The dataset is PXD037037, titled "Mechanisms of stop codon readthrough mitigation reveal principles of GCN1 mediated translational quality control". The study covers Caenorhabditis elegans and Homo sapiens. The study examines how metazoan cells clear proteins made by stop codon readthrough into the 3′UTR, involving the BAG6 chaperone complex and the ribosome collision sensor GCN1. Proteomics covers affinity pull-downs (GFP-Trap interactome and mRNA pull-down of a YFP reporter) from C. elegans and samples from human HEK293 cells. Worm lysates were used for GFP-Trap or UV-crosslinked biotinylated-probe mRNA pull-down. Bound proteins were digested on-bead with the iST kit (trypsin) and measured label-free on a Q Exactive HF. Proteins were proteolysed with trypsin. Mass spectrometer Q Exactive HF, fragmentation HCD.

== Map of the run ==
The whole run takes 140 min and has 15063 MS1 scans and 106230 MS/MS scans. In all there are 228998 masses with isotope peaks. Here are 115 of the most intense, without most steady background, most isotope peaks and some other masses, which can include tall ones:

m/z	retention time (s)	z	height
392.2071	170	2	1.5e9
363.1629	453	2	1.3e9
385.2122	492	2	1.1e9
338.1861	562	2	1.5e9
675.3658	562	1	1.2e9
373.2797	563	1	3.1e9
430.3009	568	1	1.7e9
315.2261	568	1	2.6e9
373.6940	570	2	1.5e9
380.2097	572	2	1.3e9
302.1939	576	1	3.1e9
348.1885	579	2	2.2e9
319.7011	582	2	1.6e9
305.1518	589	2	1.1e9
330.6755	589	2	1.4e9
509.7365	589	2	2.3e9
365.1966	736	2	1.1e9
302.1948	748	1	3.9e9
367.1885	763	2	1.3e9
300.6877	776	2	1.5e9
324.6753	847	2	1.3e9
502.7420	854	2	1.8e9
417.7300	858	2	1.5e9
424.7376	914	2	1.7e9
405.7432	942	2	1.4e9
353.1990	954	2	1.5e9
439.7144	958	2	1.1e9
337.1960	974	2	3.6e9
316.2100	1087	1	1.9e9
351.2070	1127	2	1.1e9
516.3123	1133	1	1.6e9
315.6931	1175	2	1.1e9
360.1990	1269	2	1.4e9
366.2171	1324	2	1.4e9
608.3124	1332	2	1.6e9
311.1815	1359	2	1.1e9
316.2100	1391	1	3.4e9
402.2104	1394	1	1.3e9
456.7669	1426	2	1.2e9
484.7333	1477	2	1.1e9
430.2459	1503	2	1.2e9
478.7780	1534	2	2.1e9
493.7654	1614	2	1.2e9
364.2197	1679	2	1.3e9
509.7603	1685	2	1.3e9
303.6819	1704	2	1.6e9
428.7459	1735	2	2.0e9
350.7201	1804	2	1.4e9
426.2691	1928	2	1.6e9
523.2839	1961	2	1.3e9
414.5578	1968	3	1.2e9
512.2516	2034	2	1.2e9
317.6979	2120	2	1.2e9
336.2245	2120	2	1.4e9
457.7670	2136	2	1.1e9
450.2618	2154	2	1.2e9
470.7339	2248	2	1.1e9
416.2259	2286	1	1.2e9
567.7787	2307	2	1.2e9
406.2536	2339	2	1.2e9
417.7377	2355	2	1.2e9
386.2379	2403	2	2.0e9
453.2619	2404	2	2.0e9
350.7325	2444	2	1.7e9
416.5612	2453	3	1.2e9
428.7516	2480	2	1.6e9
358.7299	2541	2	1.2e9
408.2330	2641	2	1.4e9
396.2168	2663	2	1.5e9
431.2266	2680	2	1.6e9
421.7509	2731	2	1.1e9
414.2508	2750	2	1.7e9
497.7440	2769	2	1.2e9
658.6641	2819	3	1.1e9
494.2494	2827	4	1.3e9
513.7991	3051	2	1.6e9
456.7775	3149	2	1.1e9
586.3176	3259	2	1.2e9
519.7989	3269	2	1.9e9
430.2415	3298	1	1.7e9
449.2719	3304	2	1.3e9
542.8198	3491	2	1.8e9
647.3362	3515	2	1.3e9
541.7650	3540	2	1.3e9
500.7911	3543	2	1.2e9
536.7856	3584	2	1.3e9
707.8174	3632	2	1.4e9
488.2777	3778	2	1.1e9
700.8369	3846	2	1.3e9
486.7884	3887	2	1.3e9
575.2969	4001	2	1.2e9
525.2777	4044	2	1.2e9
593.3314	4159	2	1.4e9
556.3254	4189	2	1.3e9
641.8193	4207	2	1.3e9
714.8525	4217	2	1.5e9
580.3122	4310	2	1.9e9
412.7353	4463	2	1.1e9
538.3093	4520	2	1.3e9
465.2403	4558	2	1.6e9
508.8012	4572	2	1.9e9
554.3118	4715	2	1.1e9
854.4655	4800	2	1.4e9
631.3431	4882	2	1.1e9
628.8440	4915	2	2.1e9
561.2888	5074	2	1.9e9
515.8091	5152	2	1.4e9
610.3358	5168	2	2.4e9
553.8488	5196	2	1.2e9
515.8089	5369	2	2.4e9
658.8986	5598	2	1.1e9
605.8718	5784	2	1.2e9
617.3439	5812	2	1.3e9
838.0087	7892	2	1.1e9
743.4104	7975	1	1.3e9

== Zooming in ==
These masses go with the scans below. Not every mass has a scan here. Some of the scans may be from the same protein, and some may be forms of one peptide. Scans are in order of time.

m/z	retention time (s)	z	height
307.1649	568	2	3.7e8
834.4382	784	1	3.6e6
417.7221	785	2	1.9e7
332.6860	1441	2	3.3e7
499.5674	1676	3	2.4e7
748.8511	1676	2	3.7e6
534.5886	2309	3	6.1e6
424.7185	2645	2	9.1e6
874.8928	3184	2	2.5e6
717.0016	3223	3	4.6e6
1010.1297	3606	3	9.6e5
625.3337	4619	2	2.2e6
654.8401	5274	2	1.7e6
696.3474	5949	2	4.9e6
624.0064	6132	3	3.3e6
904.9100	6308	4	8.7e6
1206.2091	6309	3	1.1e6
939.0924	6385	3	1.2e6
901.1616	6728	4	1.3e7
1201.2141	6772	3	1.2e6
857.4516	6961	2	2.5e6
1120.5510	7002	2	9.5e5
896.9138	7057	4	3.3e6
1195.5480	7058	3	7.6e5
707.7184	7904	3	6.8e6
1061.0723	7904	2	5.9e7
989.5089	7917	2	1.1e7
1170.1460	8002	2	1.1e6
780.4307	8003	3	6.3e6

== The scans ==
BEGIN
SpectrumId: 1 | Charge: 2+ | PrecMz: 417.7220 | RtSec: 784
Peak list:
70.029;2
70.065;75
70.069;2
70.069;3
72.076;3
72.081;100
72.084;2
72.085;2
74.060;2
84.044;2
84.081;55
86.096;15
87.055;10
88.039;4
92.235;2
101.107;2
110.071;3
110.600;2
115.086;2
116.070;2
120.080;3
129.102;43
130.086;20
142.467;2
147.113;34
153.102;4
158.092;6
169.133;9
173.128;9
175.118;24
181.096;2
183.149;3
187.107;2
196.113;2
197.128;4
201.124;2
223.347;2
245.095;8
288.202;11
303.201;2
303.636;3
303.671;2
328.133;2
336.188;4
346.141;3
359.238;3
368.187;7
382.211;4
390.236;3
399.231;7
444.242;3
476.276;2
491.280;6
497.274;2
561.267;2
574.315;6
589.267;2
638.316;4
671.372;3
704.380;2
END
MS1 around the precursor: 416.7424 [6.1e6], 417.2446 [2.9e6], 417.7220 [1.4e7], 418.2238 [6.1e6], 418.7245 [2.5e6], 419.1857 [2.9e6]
Annotation:
m/z 147.113: y1
m/z 303.201: y3
m/z 390.236: y4
m/z 491.280: y5
m/z 638.316: y6
m/z 368.187: y7++
m/z 197.128: b2
m/z 589.267: b6
m/z 129.102: y1-H2O
m/z 130.086: y1-NH3
m/z 187.107: y4-NH3++
m/z 574.315: y6-CH4SO
m/z 671.372: y7-CH4SO
m/z 336.188: y7-CH4SO++
m/z 169.133: a2
m/z 561.267: a6
m/z 245.095: PM[Oxidation] internal
m/z 328.133: PM[Oxidation]T-H2O internal
m/z 346.141: PM[Oxidation]T internal
m/z 70.065: imm(P)
m/z 72.081: imm(V)
m/z 74.060: imm(T)
m/z 84.081: imm(K-NH3)
m/z 101.107: imm(K)
Shortlist:
1) VPM[Oxidation]TSGVK | very strong
From: Sarcoplasmic/endoplasmic reticulum calcium ATPase 2 (ATP2A2, P16615, Homo sapiens)

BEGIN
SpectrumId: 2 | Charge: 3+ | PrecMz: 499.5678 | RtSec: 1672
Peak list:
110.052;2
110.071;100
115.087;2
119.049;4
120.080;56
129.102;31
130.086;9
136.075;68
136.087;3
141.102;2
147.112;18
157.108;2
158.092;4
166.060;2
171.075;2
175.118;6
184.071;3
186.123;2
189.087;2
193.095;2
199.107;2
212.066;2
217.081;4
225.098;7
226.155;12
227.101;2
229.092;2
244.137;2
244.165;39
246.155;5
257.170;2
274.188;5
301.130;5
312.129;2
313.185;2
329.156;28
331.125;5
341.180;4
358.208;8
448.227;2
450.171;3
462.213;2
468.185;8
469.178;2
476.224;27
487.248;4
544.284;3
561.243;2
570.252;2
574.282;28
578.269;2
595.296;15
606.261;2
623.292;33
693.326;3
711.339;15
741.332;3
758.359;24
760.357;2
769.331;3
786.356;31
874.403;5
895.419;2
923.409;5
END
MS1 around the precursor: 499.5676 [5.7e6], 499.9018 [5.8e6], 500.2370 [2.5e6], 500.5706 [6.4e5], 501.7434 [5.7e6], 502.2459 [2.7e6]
Annotation:
m/z 147.112: y1
m/z 244.165: y2
m/z 358.208: y3
m/z 487.248: y4
m/z 574.282: y5
m/z 711.339: y6
m/z 874.403: y7
m/z 329.156: b3
m/z 476.224: b4
m/z 623.292: b5
m/z 786.356: b6
m/z 923.409: b7
m/z 462.213: b7++
m/z 570.252: b9++
m/z 129.102: y1-H2O
m/z 130.086: y1-NH3
m/z 226.155: y2-H2O
m/z 341.180: y3-NH3
m/z 693.326: y6-H2O
m/z 312.129: b3-NH3
m/z 606.261: b5-NH3
m/z 769.331: b6-NH3
m/z 561.243: b9-H2O++
m/z 448.227: a4
m/z 595.296: a5
m/z 758.359: a6
m/z 895.419: a7
m/z 189.087: SE-CO internal
m/z 217.081: SE internal
m/z 225.098: HS internal
m/z 301.130: YH internal
m/z 331.125: SEN internal
m/z 468.185: HSEN internal
m/z 110.071: imm(H)
m/z 120.080: imm(F)
m/z 136.075: imm(Y)
Shortlist:
1) RGDFFYHSENPK | very strong
From: Transmembrane protein 43 (TMEM43, Q9BTV4, Homo sapiens)

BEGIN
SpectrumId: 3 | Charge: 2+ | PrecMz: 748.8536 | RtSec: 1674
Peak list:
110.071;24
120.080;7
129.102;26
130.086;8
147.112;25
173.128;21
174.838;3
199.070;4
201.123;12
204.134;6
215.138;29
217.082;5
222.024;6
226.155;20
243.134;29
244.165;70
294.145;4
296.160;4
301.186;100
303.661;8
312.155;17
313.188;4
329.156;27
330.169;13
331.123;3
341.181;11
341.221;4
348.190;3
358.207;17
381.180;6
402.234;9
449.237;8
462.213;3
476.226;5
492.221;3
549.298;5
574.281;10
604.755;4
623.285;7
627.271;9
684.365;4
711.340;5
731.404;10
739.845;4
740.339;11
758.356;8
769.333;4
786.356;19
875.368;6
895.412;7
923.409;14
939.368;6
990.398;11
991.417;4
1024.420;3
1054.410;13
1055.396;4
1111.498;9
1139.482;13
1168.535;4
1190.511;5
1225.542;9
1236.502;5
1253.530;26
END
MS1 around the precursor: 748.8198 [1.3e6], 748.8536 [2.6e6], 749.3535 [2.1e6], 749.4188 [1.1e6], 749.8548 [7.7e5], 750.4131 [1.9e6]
Same neutral mass as scan 2, in a different charge state and at about the same time. Recurring here: scan 2's b6, b7, b7++, y1, y2, y3, y5 and y6.
Annotation:
m/z 147.112: y1
m/z 244.165: y2
m/z 358.207: y3
m/z 574.281: y5
m/z 711.340: y6
m/z 1168.535: y9
m/z 329.156: b3
m/z 476.226: b4
m/z 623.285: b5
m/z 786.356: b6
m/z 923.409: b7
m/z 462.213: b7++
m/z 1139.482: b9
m/z 1253.530: b10
m/z 627.271: b10++
m/z 129.102: y1-H2O
m/z 130.086: y1-NH3
m/z 226.155: y2-H2O
m/z 341.181: y3-NH3
m/z 769.333: b6-NH3
m/z 1236.502: b10-NH3
m/z 758.356: a6
m/z 1111.498: a9
m/z 1225.542: a10
m/z 739.845: precursor-H2O++
m/z 740.339: precursor-NH3++
m/z 199.070: SE-H2O internal
m/z 217.082: SE internal
m/z 331.123: SEN internal
m/z 110.071: imm(H)
m/z 120.080: imm(F)
Shortlist:
1) RGDFFYHSENPK | strong
From: Transmembrane protein 43 (TMEM43, Q9BTV4, Homo sapiens)

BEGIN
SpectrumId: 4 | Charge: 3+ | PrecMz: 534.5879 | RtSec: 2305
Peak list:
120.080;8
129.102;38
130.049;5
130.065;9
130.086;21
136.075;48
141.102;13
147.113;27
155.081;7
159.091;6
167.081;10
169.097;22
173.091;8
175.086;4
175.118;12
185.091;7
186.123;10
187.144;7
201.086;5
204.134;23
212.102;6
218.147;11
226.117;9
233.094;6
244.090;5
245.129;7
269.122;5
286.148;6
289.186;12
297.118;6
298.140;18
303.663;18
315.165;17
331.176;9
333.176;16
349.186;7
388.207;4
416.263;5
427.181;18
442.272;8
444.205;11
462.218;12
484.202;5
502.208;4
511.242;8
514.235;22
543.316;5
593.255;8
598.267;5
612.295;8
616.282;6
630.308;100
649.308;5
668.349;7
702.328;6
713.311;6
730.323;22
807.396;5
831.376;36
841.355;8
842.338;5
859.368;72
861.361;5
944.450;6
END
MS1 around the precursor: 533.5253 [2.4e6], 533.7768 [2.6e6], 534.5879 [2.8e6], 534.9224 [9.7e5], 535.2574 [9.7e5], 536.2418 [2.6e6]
Annotation:
m/z 147.113: y1
m/z 204.134: y2
m/z 333.176: y3
m/z 462.218: y4
m/z 630.308: y6
m/z 286.148: b2
m/z 616.282: b5
m/z 730.323: b6
m/z 859.368: b7
m/z 129.102: y1-H2O
m/z 130.086: y1-NH3
m/z 186.123: y2-H2O
m/z 315.165: y3-H2O
m/z 444.205: y4-H2O
m/z 612.295: y6-H2O
m/z 269.122: b2-NH3
m/z 511.242: b4-H2O
m/z 598.267: b5-H2O
m/z 841.355: b7-H2O
m/z 842.338: b7-NH3
m/z 702.328: a6
m/z 831.376: a7
m/z 141.102: PA-CO internal
m/z 169.097: PA internal
m/z 173.091: AE-CO internal
m/z 201.086: AE internal
m/z 244.090: NE internal
m/z 298.140: PAE internal
m/z 427.181: PAEE internal
m/z 484.202: PAEEG internal
m/z 159.091: imm(W)
Shortlist:
1) ERWGSNELPAEEGK | very strong
From: Sarcoplasmic/endoplasmic reticulum calcium ATPase 2 (ATP2A2, P16615, Homo sapiens)

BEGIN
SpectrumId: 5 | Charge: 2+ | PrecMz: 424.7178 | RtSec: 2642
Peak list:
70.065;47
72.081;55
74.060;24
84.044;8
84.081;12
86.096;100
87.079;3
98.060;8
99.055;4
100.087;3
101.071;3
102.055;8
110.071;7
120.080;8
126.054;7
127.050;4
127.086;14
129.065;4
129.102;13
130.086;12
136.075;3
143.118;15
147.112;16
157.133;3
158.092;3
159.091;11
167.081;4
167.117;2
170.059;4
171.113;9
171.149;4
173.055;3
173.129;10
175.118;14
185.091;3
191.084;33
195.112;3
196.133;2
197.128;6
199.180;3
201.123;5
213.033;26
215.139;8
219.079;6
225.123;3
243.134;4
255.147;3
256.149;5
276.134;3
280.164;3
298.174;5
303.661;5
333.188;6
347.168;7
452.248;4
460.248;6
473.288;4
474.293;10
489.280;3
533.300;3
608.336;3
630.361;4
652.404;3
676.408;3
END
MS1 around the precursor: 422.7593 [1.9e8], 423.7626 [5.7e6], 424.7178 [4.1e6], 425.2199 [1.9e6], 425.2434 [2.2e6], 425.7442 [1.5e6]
Annotation:
m/z 147.112: y1
m/z 333.188: y2
m/z 533.300: y4
m/z 630.361: y5
m/z 219.079: b2
m/z 129.102: y1-H2O
m/z 130.086: y1-NH3
m/z 452.248: b5-CH4SO
m/z 191.084: a2
m/z 280.164: PSL-H2O internal
m/z 298.174: PSL internal
m/z 70.065: imm(P)
m/z 84.081: imm(K-NH3)
m/z 86.096: imm(L/I)
m/z 159.091: imm(W)
Shortlist:
1) M[Oxidation]APSLWK | strong
From: ER membrane protein complex subunit 5 (MMGT1, Q8N4V1, Homo sapiens)

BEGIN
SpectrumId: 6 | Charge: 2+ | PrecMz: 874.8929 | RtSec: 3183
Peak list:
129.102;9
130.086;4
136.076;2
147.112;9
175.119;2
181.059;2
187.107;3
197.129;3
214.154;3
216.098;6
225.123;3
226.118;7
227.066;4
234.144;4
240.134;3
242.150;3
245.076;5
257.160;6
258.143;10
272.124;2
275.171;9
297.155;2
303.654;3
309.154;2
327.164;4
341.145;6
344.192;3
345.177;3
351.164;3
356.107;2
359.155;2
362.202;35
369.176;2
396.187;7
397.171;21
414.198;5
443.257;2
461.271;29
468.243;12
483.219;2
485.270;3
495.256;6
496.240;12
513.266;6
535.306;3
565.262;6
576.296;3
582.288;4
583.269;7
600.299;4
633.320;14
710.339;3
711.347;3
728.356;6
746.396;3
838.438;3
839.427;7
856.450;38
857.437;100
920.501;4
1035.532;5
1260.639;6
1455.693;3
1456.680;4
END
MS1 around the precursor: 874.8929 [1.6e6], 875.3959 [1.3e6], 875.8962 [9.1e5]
Annotation:
m/z 147.112: y1
m/z 234.144: y2
m/z 535.306: y5
m/z 920.501: y10
m/z 1035.532: y11
m/z 1260.639: y13
m/z 245.076: b2
m/z 129.102: y1-H2O
m/z 130.086: y1-NH3
m/z 227.066: b2-H2O
m/z 356.107: b3-H2O
Shortlist:
1) EDEDPQDGGSLASTLSK | strong
From: G patch domain-containing protein 8 (GPATCH8, Q9UKJ3, Homo sapiens)

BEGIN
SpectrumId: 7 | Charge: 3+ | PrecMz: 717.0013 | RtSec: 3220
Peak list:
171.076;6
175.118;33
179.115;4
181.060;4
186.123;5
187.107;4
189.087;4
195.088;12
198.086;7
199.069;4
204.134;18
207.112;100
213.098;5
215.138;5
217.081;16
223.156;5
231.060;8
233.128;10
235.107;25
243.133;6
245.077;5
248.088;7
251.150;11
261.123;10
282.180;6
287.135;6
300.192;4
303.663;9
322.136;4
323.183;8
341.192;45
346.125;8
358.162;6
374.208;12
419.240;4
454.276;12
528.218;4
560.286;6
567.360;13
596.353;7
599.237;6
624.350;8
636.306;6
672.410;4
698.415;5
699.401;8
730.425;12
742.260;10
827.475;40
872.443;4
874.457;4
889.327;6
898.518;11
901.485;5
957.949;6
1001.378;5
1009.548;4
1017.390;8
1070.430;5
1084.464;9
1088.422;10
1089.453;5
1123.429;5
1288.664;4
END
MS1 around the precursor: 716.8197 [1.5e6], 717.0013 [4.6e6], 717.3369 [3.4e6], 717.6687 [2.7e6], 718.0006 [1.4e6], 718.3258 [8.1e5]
Annotation:
m/z 204.134: y2
m/z 341.192: y3
m/z 454.276: y4
m/z 567.360: y5
m/z 730.425: y6
m/z 827.475: y7
m/z 898.518: y8
m/z 1288.664: y11
m/z 957.949: y16++
m/z 235.107: b2
m/z 322.136: b3
m/z 1123.429: b9
m/z 186.123: y2-H2O
m/z 187.107: y2-NH3
m/z 323.183: y3-H2O
m/z 1009.548: y9-NH3
m/z 207.112: a2
m/z 195.088: HG internal
m/z 223.156: LH-CO internal
m/z 233.128: PY-CO internal
m/z 251.150: LH internal
m/z 261.123: PY internal
m/z 374.208: PYL internal
m/z 528.218: QHDF internal
m/z 624.350: PYLLH internal
Shortlist:
1) AYSNC[Carbamidomethyl]QHDFQAPYLLHGK | very strong
From: MICOS complex subunit MIC10 (MICOS10, Q5TGZ0, Homo sapiens)

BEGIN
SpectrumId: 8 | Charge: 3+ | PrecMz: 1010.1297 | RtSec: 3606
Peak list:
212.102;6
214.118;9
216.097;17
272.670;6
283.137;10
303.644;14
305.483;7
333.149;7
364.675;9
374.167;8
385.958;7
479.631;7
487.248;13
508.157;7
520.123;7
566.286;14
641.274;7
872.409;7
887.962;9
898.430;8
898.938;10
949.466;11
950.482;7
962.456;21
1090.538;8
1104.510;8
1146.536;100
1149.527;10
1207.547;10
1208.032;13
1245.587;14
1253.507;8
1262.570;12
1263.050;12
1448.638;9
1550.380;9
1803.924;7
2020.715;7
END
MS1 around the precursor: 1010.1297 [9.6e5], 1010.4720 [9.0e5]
Annotation:
m/z 898.938: y15++
m/z 949.466: y16++
m/z 1207.547: y21++
m/z 374.167: b4
m/z 487.248: b5
m/z 962.456: b18++
m/z 1262.570: y22-H2O++
m/z 1263.050: y22-NH3++
Shortlist:
1) ASTNIQDTEGNTPLHLAC[Carbamidomethyl]DEER[Deamidated]VEEAK | very weak
2) ASTNIQDTEGN[Deamidated]TPLHLAC[Carbamidomethyl]DEERVEEAK | very weak
The fragments leave the site open.
From: 26S proteasome non-ATPase regulatory subunit 10 (PSMD10, O75832, Homo sapiens), if the peptide is right

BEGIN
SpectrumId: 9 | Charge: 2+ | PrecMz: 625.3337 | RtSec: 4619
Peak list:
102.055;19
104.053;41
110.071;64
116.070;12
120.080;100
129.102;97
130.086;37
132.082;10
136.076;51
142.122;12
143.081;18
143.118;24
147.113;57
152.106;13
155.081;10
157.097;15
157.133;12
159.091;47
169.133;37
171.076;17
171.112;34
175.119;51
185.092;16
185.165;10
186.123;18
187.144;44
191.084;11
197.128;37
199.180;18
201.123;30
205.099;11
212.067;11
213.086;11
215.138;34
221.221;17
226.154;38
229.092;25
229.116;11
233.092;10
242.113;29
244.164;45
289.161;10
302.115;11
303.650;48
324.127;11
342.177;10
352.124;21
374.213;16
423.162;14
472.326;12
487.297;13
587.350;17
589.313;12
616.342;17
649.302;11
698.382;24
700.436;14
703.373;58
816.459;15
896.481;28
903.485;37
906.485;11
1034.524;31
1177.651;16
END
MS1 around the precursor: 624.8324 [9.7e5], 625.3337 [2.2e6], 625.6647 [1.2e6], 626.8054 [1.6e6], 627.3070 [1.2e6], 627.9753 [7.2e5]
Annotation:
m/z 175.119: y1
m/z 374.213: y4
m/z 487.297: y5
m/z 616.342: y6
m/z 703.373: y7
m/z 816.459: y8
m/z 903.485: y9
m/z 1034.524: y10
m/z 215.138: b2
m/z 197.128: b2-H2O
m/z 187.144: a2
m/z 102.055: imm(E)
m/z 104.053: imm(M)
Shortlist:
1) LTMSLSELGAAR selected as M+1 | very strong
From: Protein hinderin (KIAA1328, Q86T90, Homo sapiens)

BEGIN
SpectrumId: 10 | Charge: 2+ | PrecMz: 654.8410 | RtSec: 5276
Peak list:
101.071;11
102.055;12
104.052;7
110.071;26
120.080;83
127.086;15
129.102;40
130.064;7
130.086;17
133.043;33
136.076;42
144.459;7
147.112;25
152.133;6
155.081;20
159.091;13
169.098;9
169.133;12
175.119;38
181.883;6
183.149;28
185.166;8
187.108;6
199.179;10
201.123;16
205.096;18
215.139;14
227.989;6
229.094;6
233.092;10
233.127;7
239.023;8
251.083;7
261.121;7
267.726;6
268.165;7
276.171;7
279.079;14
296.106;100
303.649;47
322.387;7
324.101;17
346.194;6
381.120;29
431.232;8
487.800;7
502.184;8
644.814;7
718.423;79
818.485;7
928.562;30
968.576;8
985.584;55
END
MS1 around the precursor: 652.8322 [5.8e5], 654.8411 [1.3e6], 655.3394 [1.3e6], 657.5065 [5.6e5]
Annotation:
m/z 175.119: y1
m/z 718.423: y6
m/z 928.562: y8
m/z 985.584: y9
m/z 324.101: b2
m/z 381.120: b3
m/z 133.043: a1
m/z 296.106: a2
m/z 127.086: GP-CO internal
m/z 155.081: GP internal
m/z 233.127: PY-CO internal
m/z 261.121: PY internal
m/z 268.165: GPI internal
m/z 431.232: YGPI internal
m/z 136.076: imm(Y)
Shortlist:
1) C[Carbamidomethyl]YGPIPYGLIR | strong
From: Mitochondrial inner membrane protease subunit 1 (IMMP1L, Q96LU5, Homo sapiens)

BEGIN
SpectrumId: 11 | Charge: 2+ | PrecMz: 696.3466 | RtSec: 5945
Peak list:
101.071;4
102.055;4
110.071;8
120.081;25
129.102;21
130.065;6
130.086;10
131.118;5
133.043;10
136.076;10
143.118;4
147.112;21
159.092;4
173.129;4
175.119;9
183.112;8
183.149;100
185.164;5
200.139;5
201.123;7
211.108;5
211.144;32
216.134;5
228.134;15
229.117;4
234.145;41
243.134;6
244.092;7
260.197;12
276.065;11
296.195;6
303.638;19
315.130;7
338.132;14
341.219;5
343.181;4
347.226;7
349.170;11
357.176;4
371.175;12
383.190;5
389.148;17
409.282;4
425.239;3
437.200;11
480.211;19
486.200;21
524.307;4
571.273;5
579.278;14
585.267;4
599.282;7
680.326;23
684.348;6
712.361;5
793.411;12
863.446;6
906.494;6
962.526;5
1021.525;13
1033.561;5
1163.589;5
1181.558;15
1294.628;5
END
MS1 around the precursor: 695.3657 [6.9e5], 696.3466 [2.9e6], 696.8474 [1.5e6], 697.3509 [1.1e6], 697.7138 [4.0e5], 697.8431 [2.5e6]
Annotation:
m/z 147.112: y1
m/z 234.145: y2
m/z 349.170: y3
m/z 480.211: y4
m/z 579.278: y5
m/z 680.326: y6
m/z 793.411: y7
m/z 906.494: y8
m/z 1021.525: y9
m/z 1181.558: y10
m/z 1294.628: y11
m/z 211.144: b2
m/z 371.175: b3
m/z 486.200: b4
m/z 599.282: b5
m/z 712.361: b6
m/z 129.102: y1-H2O
m/z 130.086: y1-NH3
m/z 216.134: y2-H2O
m/z 183.149: a2
m/z 343.181: a3
m/z 173.129: TV-CO internal
m/z 183.112: TV-H2O internal
m/z 201.123: TV internal
m/z 229.117: DL internal
m/z 276.065: C[Carbamidomethyl]D internal
m/z 389.148: LC[Carbamidomethyl]D internal
m/z 133.043: imm(C(cam))
Shortlist:
1) PLC[Carbamidomethyl]DLLTVMDSK | very strong
From: Importin subunit alpha-5 (KPNA1, P52294, Homo sapiens) (or a close relative)

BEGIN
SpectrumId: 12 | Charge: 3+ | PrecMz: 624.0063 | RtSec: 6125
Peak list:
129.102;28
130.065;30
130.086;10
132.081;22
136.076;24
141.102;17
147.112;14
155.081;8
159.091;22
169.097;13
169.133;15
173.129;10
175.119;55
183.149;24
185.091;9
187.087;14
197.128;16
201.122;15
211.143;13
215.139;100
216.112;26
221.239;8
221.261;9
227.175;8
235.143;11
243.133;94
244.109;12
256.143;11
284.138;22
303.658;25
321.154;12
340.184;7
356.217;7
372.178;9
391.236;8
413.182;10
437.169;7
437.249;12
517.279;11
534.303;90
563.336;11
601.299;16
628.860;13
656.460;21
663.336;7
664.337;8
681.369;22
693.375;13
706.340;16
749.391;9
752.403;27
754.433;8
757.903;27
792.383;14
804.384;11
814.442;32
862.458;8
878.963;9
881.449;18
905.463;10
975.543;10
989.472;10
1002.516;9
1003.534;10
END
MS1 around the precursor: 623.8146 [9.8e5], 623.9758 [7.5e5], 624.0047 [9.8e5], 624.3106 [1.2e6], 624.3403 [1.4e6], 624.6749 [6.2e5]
Annotation:
m/z 175.119: y1
m/z 656.460: y5
m/z 563.336: y10++
m/z 628.860: y11++
m/z 693.375: y12++
m/z 757.903: y13++
m/z 814.442: y14++
m/z 878.963: y15++
m/z 243.133: b2
m/z 356.217: b3
m/z 749.391: y13-NH3++
m/z 215.139: a2
m/z 372.178: ELE internal
Shortlist:
1) IELEEMGPSLDLVLRR | very strong
From: Ribosome production factor 2 homolog (RPF2, Q9H7B2, Homo sapiens)

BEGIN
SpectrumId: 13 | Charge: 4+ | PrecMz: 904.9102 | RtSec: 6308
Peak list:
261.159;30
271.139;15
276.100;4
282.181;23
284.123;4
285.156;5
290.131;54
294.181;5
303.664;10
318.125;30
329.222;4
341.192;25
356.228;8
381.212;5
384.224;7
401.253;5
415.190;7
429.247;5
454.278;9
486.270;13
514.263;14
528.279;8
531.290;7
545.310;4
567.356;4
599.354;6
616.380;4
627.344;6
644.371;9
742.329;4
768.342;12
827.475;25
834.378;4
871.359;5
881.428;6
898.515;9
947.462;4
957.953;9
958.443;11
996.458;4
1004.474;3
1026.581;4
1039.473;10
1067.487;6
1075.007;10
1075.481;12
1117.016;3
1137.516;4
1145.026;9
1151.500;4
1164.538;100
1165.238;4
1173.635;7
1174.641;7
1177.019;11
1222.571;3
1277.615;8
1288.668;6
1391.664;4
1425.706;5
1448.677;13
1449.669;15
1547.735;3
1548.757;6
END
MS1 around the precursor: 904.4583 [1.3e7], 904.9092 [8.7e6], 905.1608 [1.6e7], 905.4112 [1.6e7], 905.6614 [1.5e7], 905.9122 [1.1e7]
Relative to scan 7, the neutral mass is about 1467.63 Da heavier. The peaks in common include scan 7's y3, y4, y5, y7, y8, y11 and y16++.
Annotation:
m/z 341.192: y3
m/z 454.278: y4
m/z 567.356: y5
m/z 827.475: y7
m/z 898.515: y8
m/z 1026.581: y9
m/z 1173.635: y10
m/z 1288.668: y11
m/z 1425.706: y12
m/z 957.953: y16++
m/z 1039.473: y17++
m/z 1075.007: y18++
m/z 1177.019: y20++
m/z 318.125: b2
m/z 947.462: b9
m/z 1151.500: b11
m/z 1145.026: y20-CH4SO++
m/z 290.131: a2
m/z 276.100: GM[Oxidation]A internal
m/z 282.181: PLA internal
m/z 429.247: PLAF internal
m/z 486.270: PLAFG internal
m/z 1174.641: y10 M+1
Shortlist:
1) MWPLAFGSGM[Oxidation]GLGM[Oxidation]AYSNC[Carbamidomethyl]QHDFQAPYLLHGK | strong
From: MICOS complex subunit MIC10 (MICOS10, Q5TGZ0, Homo sapiens)
Likely also present: LFVGNLPADITEDEFK [z=2] - b2 261.159, y2 294.181, b5 531.290, b6 644.371, y6 768.342, y7 881.428, y9 1067.487, y10 1164.538, y11 1277.615, y12 1391.664

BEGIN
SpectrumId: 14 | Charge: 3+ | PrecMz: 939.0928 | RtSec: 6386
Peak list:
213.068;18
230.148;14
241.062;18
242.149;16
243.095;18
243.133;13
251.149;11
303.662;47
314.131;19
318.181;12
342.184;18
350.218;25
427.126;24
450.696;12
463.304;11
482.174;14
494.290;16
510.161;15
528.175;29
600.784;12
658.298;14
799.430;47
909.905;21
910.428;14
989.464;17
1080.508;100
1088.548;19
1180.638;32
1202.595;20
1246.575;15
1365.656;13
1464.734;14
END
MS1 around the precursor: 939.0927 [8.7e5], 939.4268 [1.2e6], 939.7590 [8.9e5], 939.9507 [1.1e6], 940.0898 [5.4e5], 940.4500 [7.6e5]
Annotation:
m/z 494.290: y3
m/z 600.784: y9++
m/z 658.298: y10++
m/z 909.905: y15++
m/z 1080.508: y18++
m/z 241.062: b2
m/z 427.126: b4
m/z 528.175: b5
m/z 510.161: b5-H2O
m/z 213.068: a2
m/z 342.184: PML internal
Shortlist:
1) C[Pyro-carbamidomethyl]PEGTKPMLIFAGDDFDVTEDYRR | weak
From: Ribosome production factor 2 homolog (RPF2, Q9H7B2, Homo sapiens), if the peptide is right

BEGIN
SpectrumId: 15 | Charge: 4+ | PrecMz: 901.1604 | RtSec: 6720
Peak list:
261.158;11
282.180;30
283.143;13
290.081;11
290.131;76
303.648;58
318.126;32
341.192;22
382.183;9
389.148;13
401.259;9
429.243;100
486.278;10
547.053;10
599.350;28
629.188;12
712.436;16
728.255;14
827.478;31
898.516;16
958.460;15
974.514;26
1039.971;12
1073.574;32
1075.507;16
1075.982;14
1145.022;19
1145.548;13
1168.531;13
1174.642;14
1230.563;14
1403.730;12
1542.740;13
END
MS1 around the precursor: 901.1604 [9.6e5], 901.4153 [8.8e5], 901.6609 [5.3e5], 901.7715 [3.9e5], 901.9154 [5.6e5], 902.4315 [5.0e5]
Annotation:
m/z 341.192: y3
m/z 827.478: y7
m/z 898.516: y8
m/z 1174.642: y10
m/z 958.460: y16++
m/z 1039.971: y17++
m/z 1075.507: y18++
m/z 318.126: b2
m/z 290.131: a2
m/z 282.180: PLA internal
Shortlist:
1) MWPLAFGSGM[Oxidation]GLGMAYSNC[Carbamidomethyl]QHDFQ[Deamidated]APYLLHGK | very weak
2) MWPLAFGSGMGLGM[Oxidation]AYSNC[Carbamidomethyl]QHDFQ[Deamidated]APYLLHGK | very weak
3) MWPLAFGSGM[Oxidation]GLGMAYSN[Deamidated]C[Carbamidomethyl]QHDFQAPYLLHGK | very weak
4) MWPLAFGSGM[Oxidation]GLGMAYSNC[Carbamidomethyl]Q[Deamidated]HDFQAPYLLHGK | very weak
The fragments leave the site open.
From: MICOS complex subunit MIC10 (MICOS10, Q5TGZ0, Homo sapiens), if the peptide is right

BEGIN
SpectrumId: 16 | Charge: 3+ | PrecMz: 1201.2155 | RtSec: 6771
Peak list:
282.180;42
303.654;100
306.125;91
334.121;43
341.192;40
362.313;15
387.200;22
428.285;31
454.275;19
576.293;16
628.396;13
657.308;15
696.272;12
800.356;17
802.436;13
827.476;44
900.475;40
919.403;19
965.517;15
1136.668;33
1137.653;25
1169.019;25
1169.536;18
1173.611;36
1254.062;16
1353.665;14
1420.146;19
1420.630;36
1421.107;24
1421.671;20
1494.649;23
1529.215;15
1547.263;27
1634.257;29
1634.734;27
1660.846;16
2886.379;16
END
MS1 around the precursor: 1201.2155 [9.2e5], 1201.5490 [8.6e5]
Annotation:
m/z 341.192: y3
m/z 454.275: y4
m/z 827.476: y7
m/z 1169.019: y20++
m/z 1254.062: y22++
m/z 1420.146: y26++
m/z 1529.215: y28++
m/z 1634.257: y30++
m/z 334.121: b2
m/z 306.125: a2
m/z 282.180: PLA internal
Shortlist:
1) M[Oxidation]WPLAFGSGMGLGMAYSNC[Carbamidomethyl]QHDFQAPYLLHGK selected as M+1 | moderate
2) MW[Oxidation]PLAFGSGMGLGMAYSNC[Carbamidomethyl]QHDFQAPYLLHGK selected as M+1 | very weak
The fragments leave the site open.
From: MICOS complex subunit MIC10 (MICOS10, Q5TGZ0, Homo sapiens)

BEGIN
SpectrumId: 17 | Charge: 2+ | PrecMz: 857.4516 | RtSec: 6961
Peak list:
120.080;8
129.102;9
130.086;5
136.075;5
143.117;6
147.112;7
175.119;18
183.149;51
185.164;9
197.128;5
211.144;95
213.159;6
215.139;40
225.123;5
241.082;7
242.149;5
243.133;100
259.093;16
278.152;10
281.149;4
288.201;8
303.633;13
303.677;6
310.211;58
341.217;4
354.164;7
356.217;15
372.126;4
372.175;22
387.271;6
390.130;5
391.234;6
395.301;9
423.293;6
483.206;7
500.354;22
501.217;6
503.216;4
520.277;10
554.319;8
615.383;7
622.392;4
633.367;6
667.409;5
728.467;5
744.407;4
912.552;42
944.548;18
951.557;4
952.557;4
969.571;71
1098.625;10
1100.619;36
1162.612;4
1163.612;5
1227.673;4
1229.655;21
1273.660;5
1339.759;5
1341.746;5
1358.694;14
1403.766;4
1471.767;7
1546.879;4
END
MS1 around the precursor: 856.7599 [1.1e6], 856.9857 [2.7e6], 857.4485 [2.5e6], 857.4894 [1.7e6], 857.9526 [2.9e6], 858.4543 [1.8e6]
Compared with scan 12, the neutral mass is about 156.11 Da lighter. Recurring here: that scan's b2, b3 and y1. Shifted by that mass: scan 12's y5 to 500.354 (y4 here).
Annotation:
m/z 175.119: y1
m/z 288.201: y2
m/z 387.271: y3
m/z 500.354: y4
m/z 615.383: y5
m/z 728.467: y6
m/z 912.552: y8
m/z 969.571: y9
m/z 1100.619: y10
m/z 1229.655: y11
m/z 1358.694: y12
m/z 1471.767: y13
m/z 243.133: b2
m/z 356.217: b3
m/z 951.557: y9-H2O
m/z 952.557: y9-NH3
m/z 225.123: b2-H2O
m/z 215.139: a2
m/z 185.164: LV-CO internal
m/z 213.159: LV internal
m/z 241.082: EE-H2O internal
m/z 259.093: EE internal
m/z 354.164: ELE-H2O internal
m/z 372.175: ELE internal
m/z 390.130: EEM internal
m/z 501.217: ELEE internal
m/z 503.216: LEEM internal
Shortlist:
1) IELEEMGPSLDLVLR | strong
From: Ribosome production factor 2 homolog (RPF2, Q9H7B2, Homo sapiens)

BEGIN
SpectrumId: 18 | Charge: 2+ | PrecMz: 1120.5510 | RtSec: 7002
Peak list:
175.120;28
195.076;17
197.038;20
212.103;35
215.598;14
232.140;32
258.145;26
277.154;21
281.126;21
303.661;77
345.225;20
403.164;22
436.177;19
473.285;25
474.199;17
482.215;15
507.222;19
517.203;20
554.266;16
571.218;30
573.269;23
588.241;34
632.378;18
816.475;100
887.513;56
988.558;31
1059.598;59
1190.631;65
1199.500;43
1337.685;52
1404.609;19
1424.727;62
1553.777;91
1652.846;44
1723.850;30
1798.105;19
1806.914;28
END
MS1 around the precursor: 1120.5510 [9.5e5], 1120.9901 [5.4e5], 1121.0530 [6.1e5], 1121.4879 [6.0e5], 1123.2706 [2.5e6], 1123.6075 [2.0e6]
Annotation:
m/z 175.120: y1
m/z 232.140: y2
m/z 345.225: y3
m/z 473.285: y4
m/z 816.475: y7
m/z 887.513: y8
m/z 988.558: y9
m/z 1059.598: y10
m/z 1190.631: y11
m/z 1337.685: y12
m/z 1424.727: y13
m/z 1553.777: y14
m/z 1652.846: y15
m/z 1723.850: y16
m/z 212.103: b2
m/z 517.203: b5
m/z 588.241: b6
m/z 1806.914: y17-CH4SO
m/z 195.076: b2-NH3
m/z 281.126: b3-H2O
m/z 571.218: b6-NH3
m/z 403.164: PSAM[Oxidation] internal
m/z 474.199: PSAM[Oxidation]A internal
m/z 573.269: PSAM[Oxidation]AV internal
Shortlist:
1) NPSAM[Oxidation]AVESFMATAPFVQIGR | strong
From: Transmembrane protein 43 (TMEM43, Q9BTV4, Homo sapiens)

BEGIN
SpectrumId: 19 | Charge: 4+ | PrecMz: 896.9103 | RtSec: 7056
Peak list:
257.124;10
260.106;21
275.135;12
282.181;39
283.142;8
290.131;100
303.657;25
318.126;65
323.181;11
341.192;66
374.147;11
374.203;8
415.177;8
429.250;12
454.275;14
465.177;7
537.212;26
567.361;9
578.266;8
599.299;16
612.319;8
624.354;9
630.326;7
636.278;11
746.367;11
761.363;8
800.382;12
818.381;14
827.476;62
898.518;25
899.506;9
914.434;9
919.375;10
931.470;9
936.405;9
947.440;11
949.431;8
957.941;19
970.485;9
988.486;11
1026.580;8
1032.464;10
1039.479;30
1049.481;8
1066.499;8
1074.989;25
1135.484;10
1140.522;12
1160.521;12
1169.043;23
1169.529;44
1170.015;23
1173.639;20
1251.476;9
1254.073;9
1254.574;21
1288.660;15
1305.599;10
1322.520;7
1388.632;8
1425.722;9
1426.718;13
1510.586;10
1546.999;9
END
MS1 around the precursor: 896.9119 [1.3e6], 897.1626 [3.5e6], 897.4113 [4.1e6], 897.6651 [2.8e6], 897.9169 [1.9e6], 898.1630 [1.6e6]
Against scan 13, the neutral mass is about 32.00 Da lighter. The peaks in common include scan 13's y8, y9, y10, y11, y12, y16++, y17++ and y18++.
Annotation:
m/z 341.192: y3
m/z 454.275: y4
m/z 567.361: y5
m/z 827.476: y7
m/z 898.518: y8
m/z 1026.580: y9
m/z 1173.639: y10
m/z 1288.660: y11
m/z 1425.722: y12
m/z 914.434: y15++
m/z 957.941: y16++
m/z 1039.479: y17++
m/z 1074.989: y18++
m/z 1140.522: y19++
m/z 1169.043: y20++
m/z 1254.073: y22++
m/z 318.126: b2
m/z 415.177: b3
m/z 599.299: b5
m/z 746.367: b6
m/z 947.440: b9
m/z 1135.484: b11
m/z 1305.599: b13
m/z 323.181: y3-H2O
m/z 949.431: y16-NH3++
m/z 1066.499: y18-NH3++
m/z 1160.521: y20-NH3++
m/z 290.131: a2
m/z 282.181: PLA internal
m/z 374.203: PYL internal
m/z 429.250: PLAF internal
m/z 1254.574: y22++ M+1
m/z 1426.718: y12 M+1
Shortlist:
1) MWPLAFGSGMGLGMAYSNC[Carbamidomethyl]QHDFQAPYLLHGK | very strong
From: MICOS complex subunit MIC10 (MICOS10, Q5TGZ0, Homo sapiens)
Likely also present: VC[Carbamidomethyl]NYVNWIQQTIAAN [z=2] - b2 260.106, y3 275.135, b3 374.147, b4 537.212, b5 636.278, b7 936.405, b8 1049.481

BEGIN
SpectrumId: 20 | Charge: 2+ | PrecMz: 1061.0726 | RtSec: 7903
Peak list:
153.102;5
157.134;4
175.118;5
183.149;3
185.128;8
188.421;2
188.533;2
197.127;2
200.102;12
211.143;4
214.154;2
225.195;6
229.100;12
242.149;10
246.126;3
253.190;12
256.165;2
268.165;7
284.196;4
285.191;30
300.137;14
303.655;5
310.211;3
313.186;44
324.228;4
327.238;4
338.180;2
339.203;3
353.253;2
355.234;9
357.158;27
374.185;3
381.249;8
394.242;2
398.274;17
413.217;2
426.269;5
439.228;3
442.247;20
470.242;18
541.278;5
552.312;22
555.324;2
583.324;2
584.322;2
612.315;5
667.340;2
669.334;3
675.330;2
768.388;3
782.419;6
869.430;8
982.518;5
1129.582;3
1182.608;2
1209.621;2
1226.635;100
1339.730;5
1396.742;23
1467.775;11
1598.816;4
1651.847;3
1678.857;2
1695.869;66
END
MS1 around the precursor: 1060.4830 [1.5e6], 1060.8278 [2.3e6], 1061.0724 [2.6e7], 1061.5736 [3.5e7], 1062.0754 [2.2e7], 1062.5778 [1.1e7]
Annotation:
m/z 175.118: y1
m/z 338.180: y2
m/z 439.228: y3
m/z 552.312: y4
m/z 667.340: y5
m/z 768.388: y6
m/z 869.430: y7
m/z 982.518: y8
m/z 1129.582: y9
m/z 1226.635: y10
m/z 1339.730: y11
m/z 1396.742: y12
m/z 1467.775: y13
m/z 1598.816: y14
m/z 1695.869: y15
m/z 185.128: b2
m/z 256.165: b3
m/z 313.186: b4
m/z 426.269: b5
m/z 782.419: b9
m/z 1209.621: y10-NH3
m/z 1678.857: y15-NH3
m/z 157.134: a2
m/z 285.191: a4
m/z 398.274: a5
m/z 183.149: LP-CO internal
m/z 200.102: AAG internal
m/z 211.143: LP internal
m/z 229.100: PM internal
m/z 242.149: AGL internal
m/z 268.165: GLP internal
m/z 300.137: PMA internal
m/z 339.203: AGLP internal
m/z 357.158: PMAG internal
m/z 413.217: LPMA internal
m/z 470.242: PMAGI internal
m/z 675.330: PFLTTD internal
Shortlist:
1) IAAGLPMAGIPFLTTDLTYR | very strong
From: Transmembrane protein 126A (TMEM126A, Q9H061, Homo sapiens)

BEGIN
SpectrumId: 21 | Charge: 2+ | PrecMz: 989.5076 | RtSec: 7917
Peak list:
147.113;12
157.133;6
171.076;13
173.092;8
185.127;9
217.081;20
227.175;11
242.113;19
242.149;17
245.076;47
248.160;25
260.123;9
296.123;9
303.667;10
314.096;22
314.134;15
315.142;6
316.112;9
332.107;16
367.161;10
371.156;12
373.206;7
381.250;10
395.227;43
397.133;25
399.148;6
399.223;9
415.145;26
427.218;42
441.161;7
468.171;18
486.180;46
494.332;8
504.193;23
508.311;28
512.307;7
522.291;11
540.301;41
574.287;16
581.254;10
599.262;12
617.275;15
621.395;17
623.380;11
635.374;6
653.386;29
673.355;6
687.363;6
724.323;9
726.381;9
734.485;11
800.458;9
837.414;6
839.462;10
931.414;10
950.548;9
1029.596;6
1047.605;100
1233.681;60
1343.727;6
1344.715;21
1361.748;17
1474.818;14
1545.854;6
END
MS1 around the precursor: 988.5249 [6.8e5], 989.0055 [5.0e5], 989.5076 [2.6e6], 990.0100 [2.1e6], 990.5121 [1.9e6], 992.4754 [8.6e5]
Annotation:
m/z 147.113: y1
m/z 248.160: y2
m/z 395.227: y3
m/z 508.311: y4
m/z 621.395: y5
m/z 734.485: y6
m/z 950.548: y8
m/z 1047.605: y9
m/z 1233.681: y10
m/z 1361.748: y11
m/z 1474.818: y12
m/z 1545.854: y13
m/z 245.076: b2
m/z 332.107: b3
m/z 504.193: b5
m/z 617.275: b6
m/z 931.414: b8
m/z 1029.596: y9-H2O
m/z 1343.727: y11-H2O
m/z 1344.715: y11-NH3
m/z 314.096: b3-H2O
m/z 415.145: b4-H2O
m/z 486.180: b5-H2O
m/z 599.262: b6-H2O
m/z 217.081: a2
m/z 157.133: AL-CO internal
m/z 173.092: TA internal
m/z 185.127: AL internal
m/z 227.175: LL internal
m/z 242.113: STA-H2O internal
m/z 242.149: LQ internal
m/z 260.123: STA internal
m/z 296.123: PSE-H2O internal
m/z 314.134: PSE internal
m/z 315.142: QW internal
m/z 373.206: STAL internal
m/z 427.218: PSEL internal
m/z 540.301: PSELL internal
m/z 653.386: PSELLI internal
Shortlist:
1) DESTALQWPSELLIFTK | very strong
From: G patch domain-containing protein 8 (GPATCH8, Q9UKJ3, Homo sapiens)

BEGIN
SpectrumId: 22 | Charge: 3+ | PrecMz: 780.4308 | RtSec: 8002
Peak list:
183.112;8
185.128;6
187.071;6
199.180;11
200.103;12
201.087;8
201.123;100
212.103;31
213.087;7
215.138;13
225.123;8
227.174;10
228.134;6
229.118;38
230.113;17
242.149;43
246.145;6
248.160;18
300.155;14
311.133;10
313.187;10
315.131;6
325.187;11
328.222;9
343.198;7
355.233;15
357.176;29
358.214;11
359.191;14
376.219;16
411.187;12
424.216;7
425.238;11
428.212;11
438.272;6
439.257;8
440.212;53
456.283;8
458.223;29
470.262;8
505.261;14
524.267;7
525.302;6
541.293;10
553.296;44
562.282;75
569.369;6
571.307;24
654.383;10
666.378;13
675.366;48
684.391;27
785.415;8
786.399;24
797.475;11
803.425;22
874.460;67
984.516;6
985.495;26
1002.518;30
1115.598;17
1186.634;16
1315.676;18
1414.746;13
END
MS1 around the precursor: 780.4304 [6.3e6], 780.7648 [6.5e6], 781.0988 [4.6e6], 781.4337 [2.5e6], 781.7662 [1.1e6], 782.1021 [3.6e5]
Annotation:
m/z 248.160: y2
m/z 376.219: y3
m/z 505.261: y4
m/z 562.282: y5
m/z 675.366: y6
m/z 803.425: y7
m/z 874.460: y8
m/z 1002.518: y9
m/z 1115.598: y10
m/z 1186.634: y11
m/z 1315.676: y12
m/z 1414.746: y13
m/z 229.118: b2
m/z 357.176: b3
m/z 458.223: b4
m/z 571.307: b5
m/z 684.391: b6
m/z 797.475: b7
m/z 359.191: y3-NH3
m/z 785.415: y7-H2O
m/z 786.399: y7-NH3
m/z 984.516: y9-H2O
m/z 985.495: y9-NH3
m/z 440.212: b4-H2O
m/z 553.296: b5-H2O
m/z 666.378: b6-H2O
m/z 201.123: a2
m/z 185.128: AL internal
m/z 187.071: GE internal
m/z 199.180: LI-CO internal
m/z 200.103: QA internal
m/z 201.087: EA internal
m/z 212.103: QT-H2O internal
m/z 215.138: TL internal
m/z 227.174: LI internal
m/z 228.134: QV internal
m/z 230.113: QT internal
m/z 242.149: IQ internal
m/z 300.155: VEA internal
m/z 313.187: ALQ internal
m/z 315.131: GEQ internal
m/z 325.187: IQT-H2O internal
m/z 328.222: TLI internal
m/z 343.198: IQT internal
m/z 355.233: ILQ internal
m/z 428.212: QVEA internal
m/z 456.283: IQTL internal
m/z 470.262: LQVE internal
Shortlist:
1) DIQTLILQVEALQAQLGEQTK | very strong
From: Coiled-coil domain-containing protein 77 (CCDC77, Q9BR77, Homo sapiens)

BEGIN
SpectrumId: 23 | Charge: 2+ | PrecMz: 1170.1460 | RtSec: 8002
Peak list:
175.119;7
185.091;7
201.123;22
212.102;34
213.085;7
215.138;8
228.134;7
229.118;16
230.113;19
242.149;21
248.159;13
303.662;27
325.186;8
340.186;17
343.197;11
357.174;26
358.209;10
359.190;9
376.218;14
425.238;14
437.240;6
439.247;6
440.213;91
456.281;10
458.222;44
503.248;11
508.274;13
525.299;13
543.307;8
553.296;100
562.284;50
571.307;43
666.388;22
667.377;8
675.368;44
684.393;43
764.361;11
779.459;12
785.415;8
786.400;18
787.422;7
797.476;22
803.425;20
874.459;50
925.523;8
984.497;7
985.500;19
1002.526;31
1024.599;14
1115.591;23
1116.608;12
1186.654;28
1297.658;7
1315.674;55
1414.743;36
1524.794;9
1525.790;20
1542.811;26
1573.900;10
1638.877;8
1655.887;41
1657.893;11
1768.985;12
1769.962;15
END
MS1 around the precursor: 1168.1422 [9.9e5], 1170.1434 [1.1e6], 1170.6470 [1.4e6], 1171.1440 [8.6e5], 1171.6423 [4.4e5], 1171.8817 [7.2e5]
Same neutral mass as scan 22, in a different charge state and at about the same time. The peaks in common include scan 22's y6, y7, y8, y9, y10, y11, y12 and y13.
Annotation:
m/z 248.159: y2
m/z 376.218: y3
m/z 562.284: y5
m/z 675.368: y6
m/z 803.425: y7
m/z 874.459: y8
m/z 1002.526: y9
m/z 1115.591: y10
m/z 1186.654: y11
m/z 1315.674: y12
m/z 1414.743: y13
m/z 1542.811: y14
m/z 1655.887: y15
m/z 1768.985: y16
m/z 229.118: b2
m/z 357.174: b3
m/z 458.222: b4
m/z 571.307: b5
m/z 684.393: b6
m/z 797.476: b7
m/z 925.523: b8
m/z 1024.599: b9
m/z 358.209: y3-H2O
m/z 359.190: y3-NH3
m/z 785.415: y7-H2O
m/z 786.400: y7-NH3
m/z 984.497: y9-H2O
m/z 985.500: y9-NH3
m/z 1297.658: y12-H2O
m/z 1524.794: y14-H2O
m/z 1525.790: y14-NH3
m/z 1638.877: y15-NH3
m/z 440.213: b4-H2O
m/z 553.296: b5-H2O
m/z 666.388: b6-H2O
m/z 667.377: b6-NH3
m/z 779.459: b7-H2O
m/z 201.123: a2
m/z 212.102: QT-H2O internal
m/z 215.138: TL internal
m/z 228.134: QV internal
m/z 230.113: QT internal
m/z 242.149: IQ internal
m/z 325.186: IQT-H2O internal
m/z 343.197: IQT internal
m/z 456.281: IQTL internal
Shortlist:
1) DIQTLILQVEALQAQLGEQTK | very strong
From: Coiled-coil domain-containing protein 77 (CCDC77, Q9BR77, Homo sapiens)

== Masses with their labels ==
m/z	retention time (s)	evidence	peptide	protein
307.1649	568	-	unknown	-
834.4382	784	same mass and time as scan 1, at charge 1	VPM[Oxidation]TSGVK	ATP2A2
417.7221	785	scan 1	VPM[Oxidation]TSGVK	ATP2A2
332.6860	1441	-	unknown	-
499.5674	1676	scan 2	RGDFFYHSENPK	TMEM43
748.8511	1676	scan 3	RGDFFYHSENPK	TMEM43
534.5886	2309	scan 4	ERWGSNELPAEEGK	ATP2A2
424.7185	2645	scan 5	M[Oxidation]APSLWK	MMGT1
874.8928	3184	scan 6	EDEDPQDGGSLASTLSK	GPATCH8
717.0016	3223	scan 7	AYSNC[Carbamidomethyl]QHDFQAPYLLHGK	MICOS10
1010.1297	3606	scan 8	ASTNIQDTEGNTPLHLAC[Carbamidomethyl]DEER[Deamidated]VEEAK (only a guess)	PSMD10, if the peptide is right
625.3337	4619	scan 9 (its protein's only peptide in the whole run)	LTMSLSELGAAR selected as M+1	KIAA1328 (rests on one peptide)
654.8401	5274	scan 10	C[Carbamidomethyl]YGPIPYGLIR	IMMP1L
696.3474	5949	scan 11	PLC[Carbamidomethyl]DLLTVMDSK	KPNA1 (or a close relative)
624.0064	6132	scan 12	IELEEMGPSLDLVLRR	RPF2
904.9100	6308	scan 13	MWPLAFGSGM[Oxidation]GLGM[Oxidation]AYSNC[Carbamidomethyl]QHDFQAPYLLHGK	MICOS10
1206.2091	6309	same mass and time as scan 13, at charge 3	MWPLAFGSGM[Oxidation]GLGM[Oxidation]AYSNC[Carbamidomethyl]QHDFQAPYLLHGK	MICOS10
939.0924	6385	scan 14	C[Pyro-carbamidomethyl]PEGTKPMLIFAGDDFDVTEDYRR (only a guess)	RPF2, if the peptide is right
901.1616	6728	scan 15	MWPLAFGSGM[Oxidation]GLGMAYSNC[Carbamidomethyl]QHDFQ[Deamidated]APYLLHGK (only a guess)	MICOS10, if the peptide is right
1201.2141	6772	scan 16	M[Oxidation]WPLAFGSGMGLGMAYSNC[Carbamidomethyl]QHDFQAPYLLHGK selected as M+1 (site uncertain)	MICOS10
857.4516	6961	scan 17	IELEEMGPSLDLVLR	RPF2
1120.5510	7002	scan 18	NPSAM[Oxidation]AVESFMATAPFVQIGR	TMEM43
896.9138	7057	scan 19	MWPLAFGSGMGLGMAYSNC[Carbamidomethyl]QHDFQAPYLLHGK	MICOS10
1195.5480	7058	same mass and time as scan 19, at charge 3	MWPLAFGSGMGLGMAYSNC[Carbamidomethyl]QHDFQAPYLLHGK	MICOS10
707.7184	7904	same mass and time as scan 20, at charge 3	IAAGLPMAGIPFLTTDLTYR	TMEM126A
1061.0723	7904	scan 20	IAAGLPMAGIPFLTTDLTYR	TMEM126A
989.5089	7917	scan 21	DESTALQWPSELLIFTK	GPATCH8
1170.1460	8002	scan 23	DIQTLILQVEALQAQLGEQTK	CCDC77
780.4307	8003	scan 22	DIQTLILQVEALQAQLGEQTK	CCDC77

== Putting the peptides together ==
- Scans 1 and 4: 2 peptides of Sarcoplasmic/endoplasmic reticulum calcium ATPase 2 (ATP2A2, P16615, Homo sapiens). These scans cover residues 34-47 and 534-541 of its 1042 residues.
- Scans 2, 3 and 18: 2 peptides of Transmembrane protein 43 (TMEM43, Q9BTV4, Homo sapiens). These scans cover residues 169-189 and 221-232 of its 400 residues.
- Scans 6 and 21: 2 peptides of G patch domain-containing protein 8 (GPATCH8, Q9UKJ3, Homo sapiens). These scans cover residues 360-376 and 544-560 of its 1502 residues.
- Scans 7, 13, 16 and 19: 2 peptides of MICOS complex subunit MIC10 (MICOS10, Q5TGZ0, Homo sapiens). These scans cover residues 40-71 of its 78 residues. Scan 15 may belong here too.
- Scans 12 and 17: 2 peptides of Ribosome production factor 2 homolog (RPF2, Q9H7B2, Homo sapiens). These scans cover residues 212-227 of its 306 residues. Scan 14 may belong here too.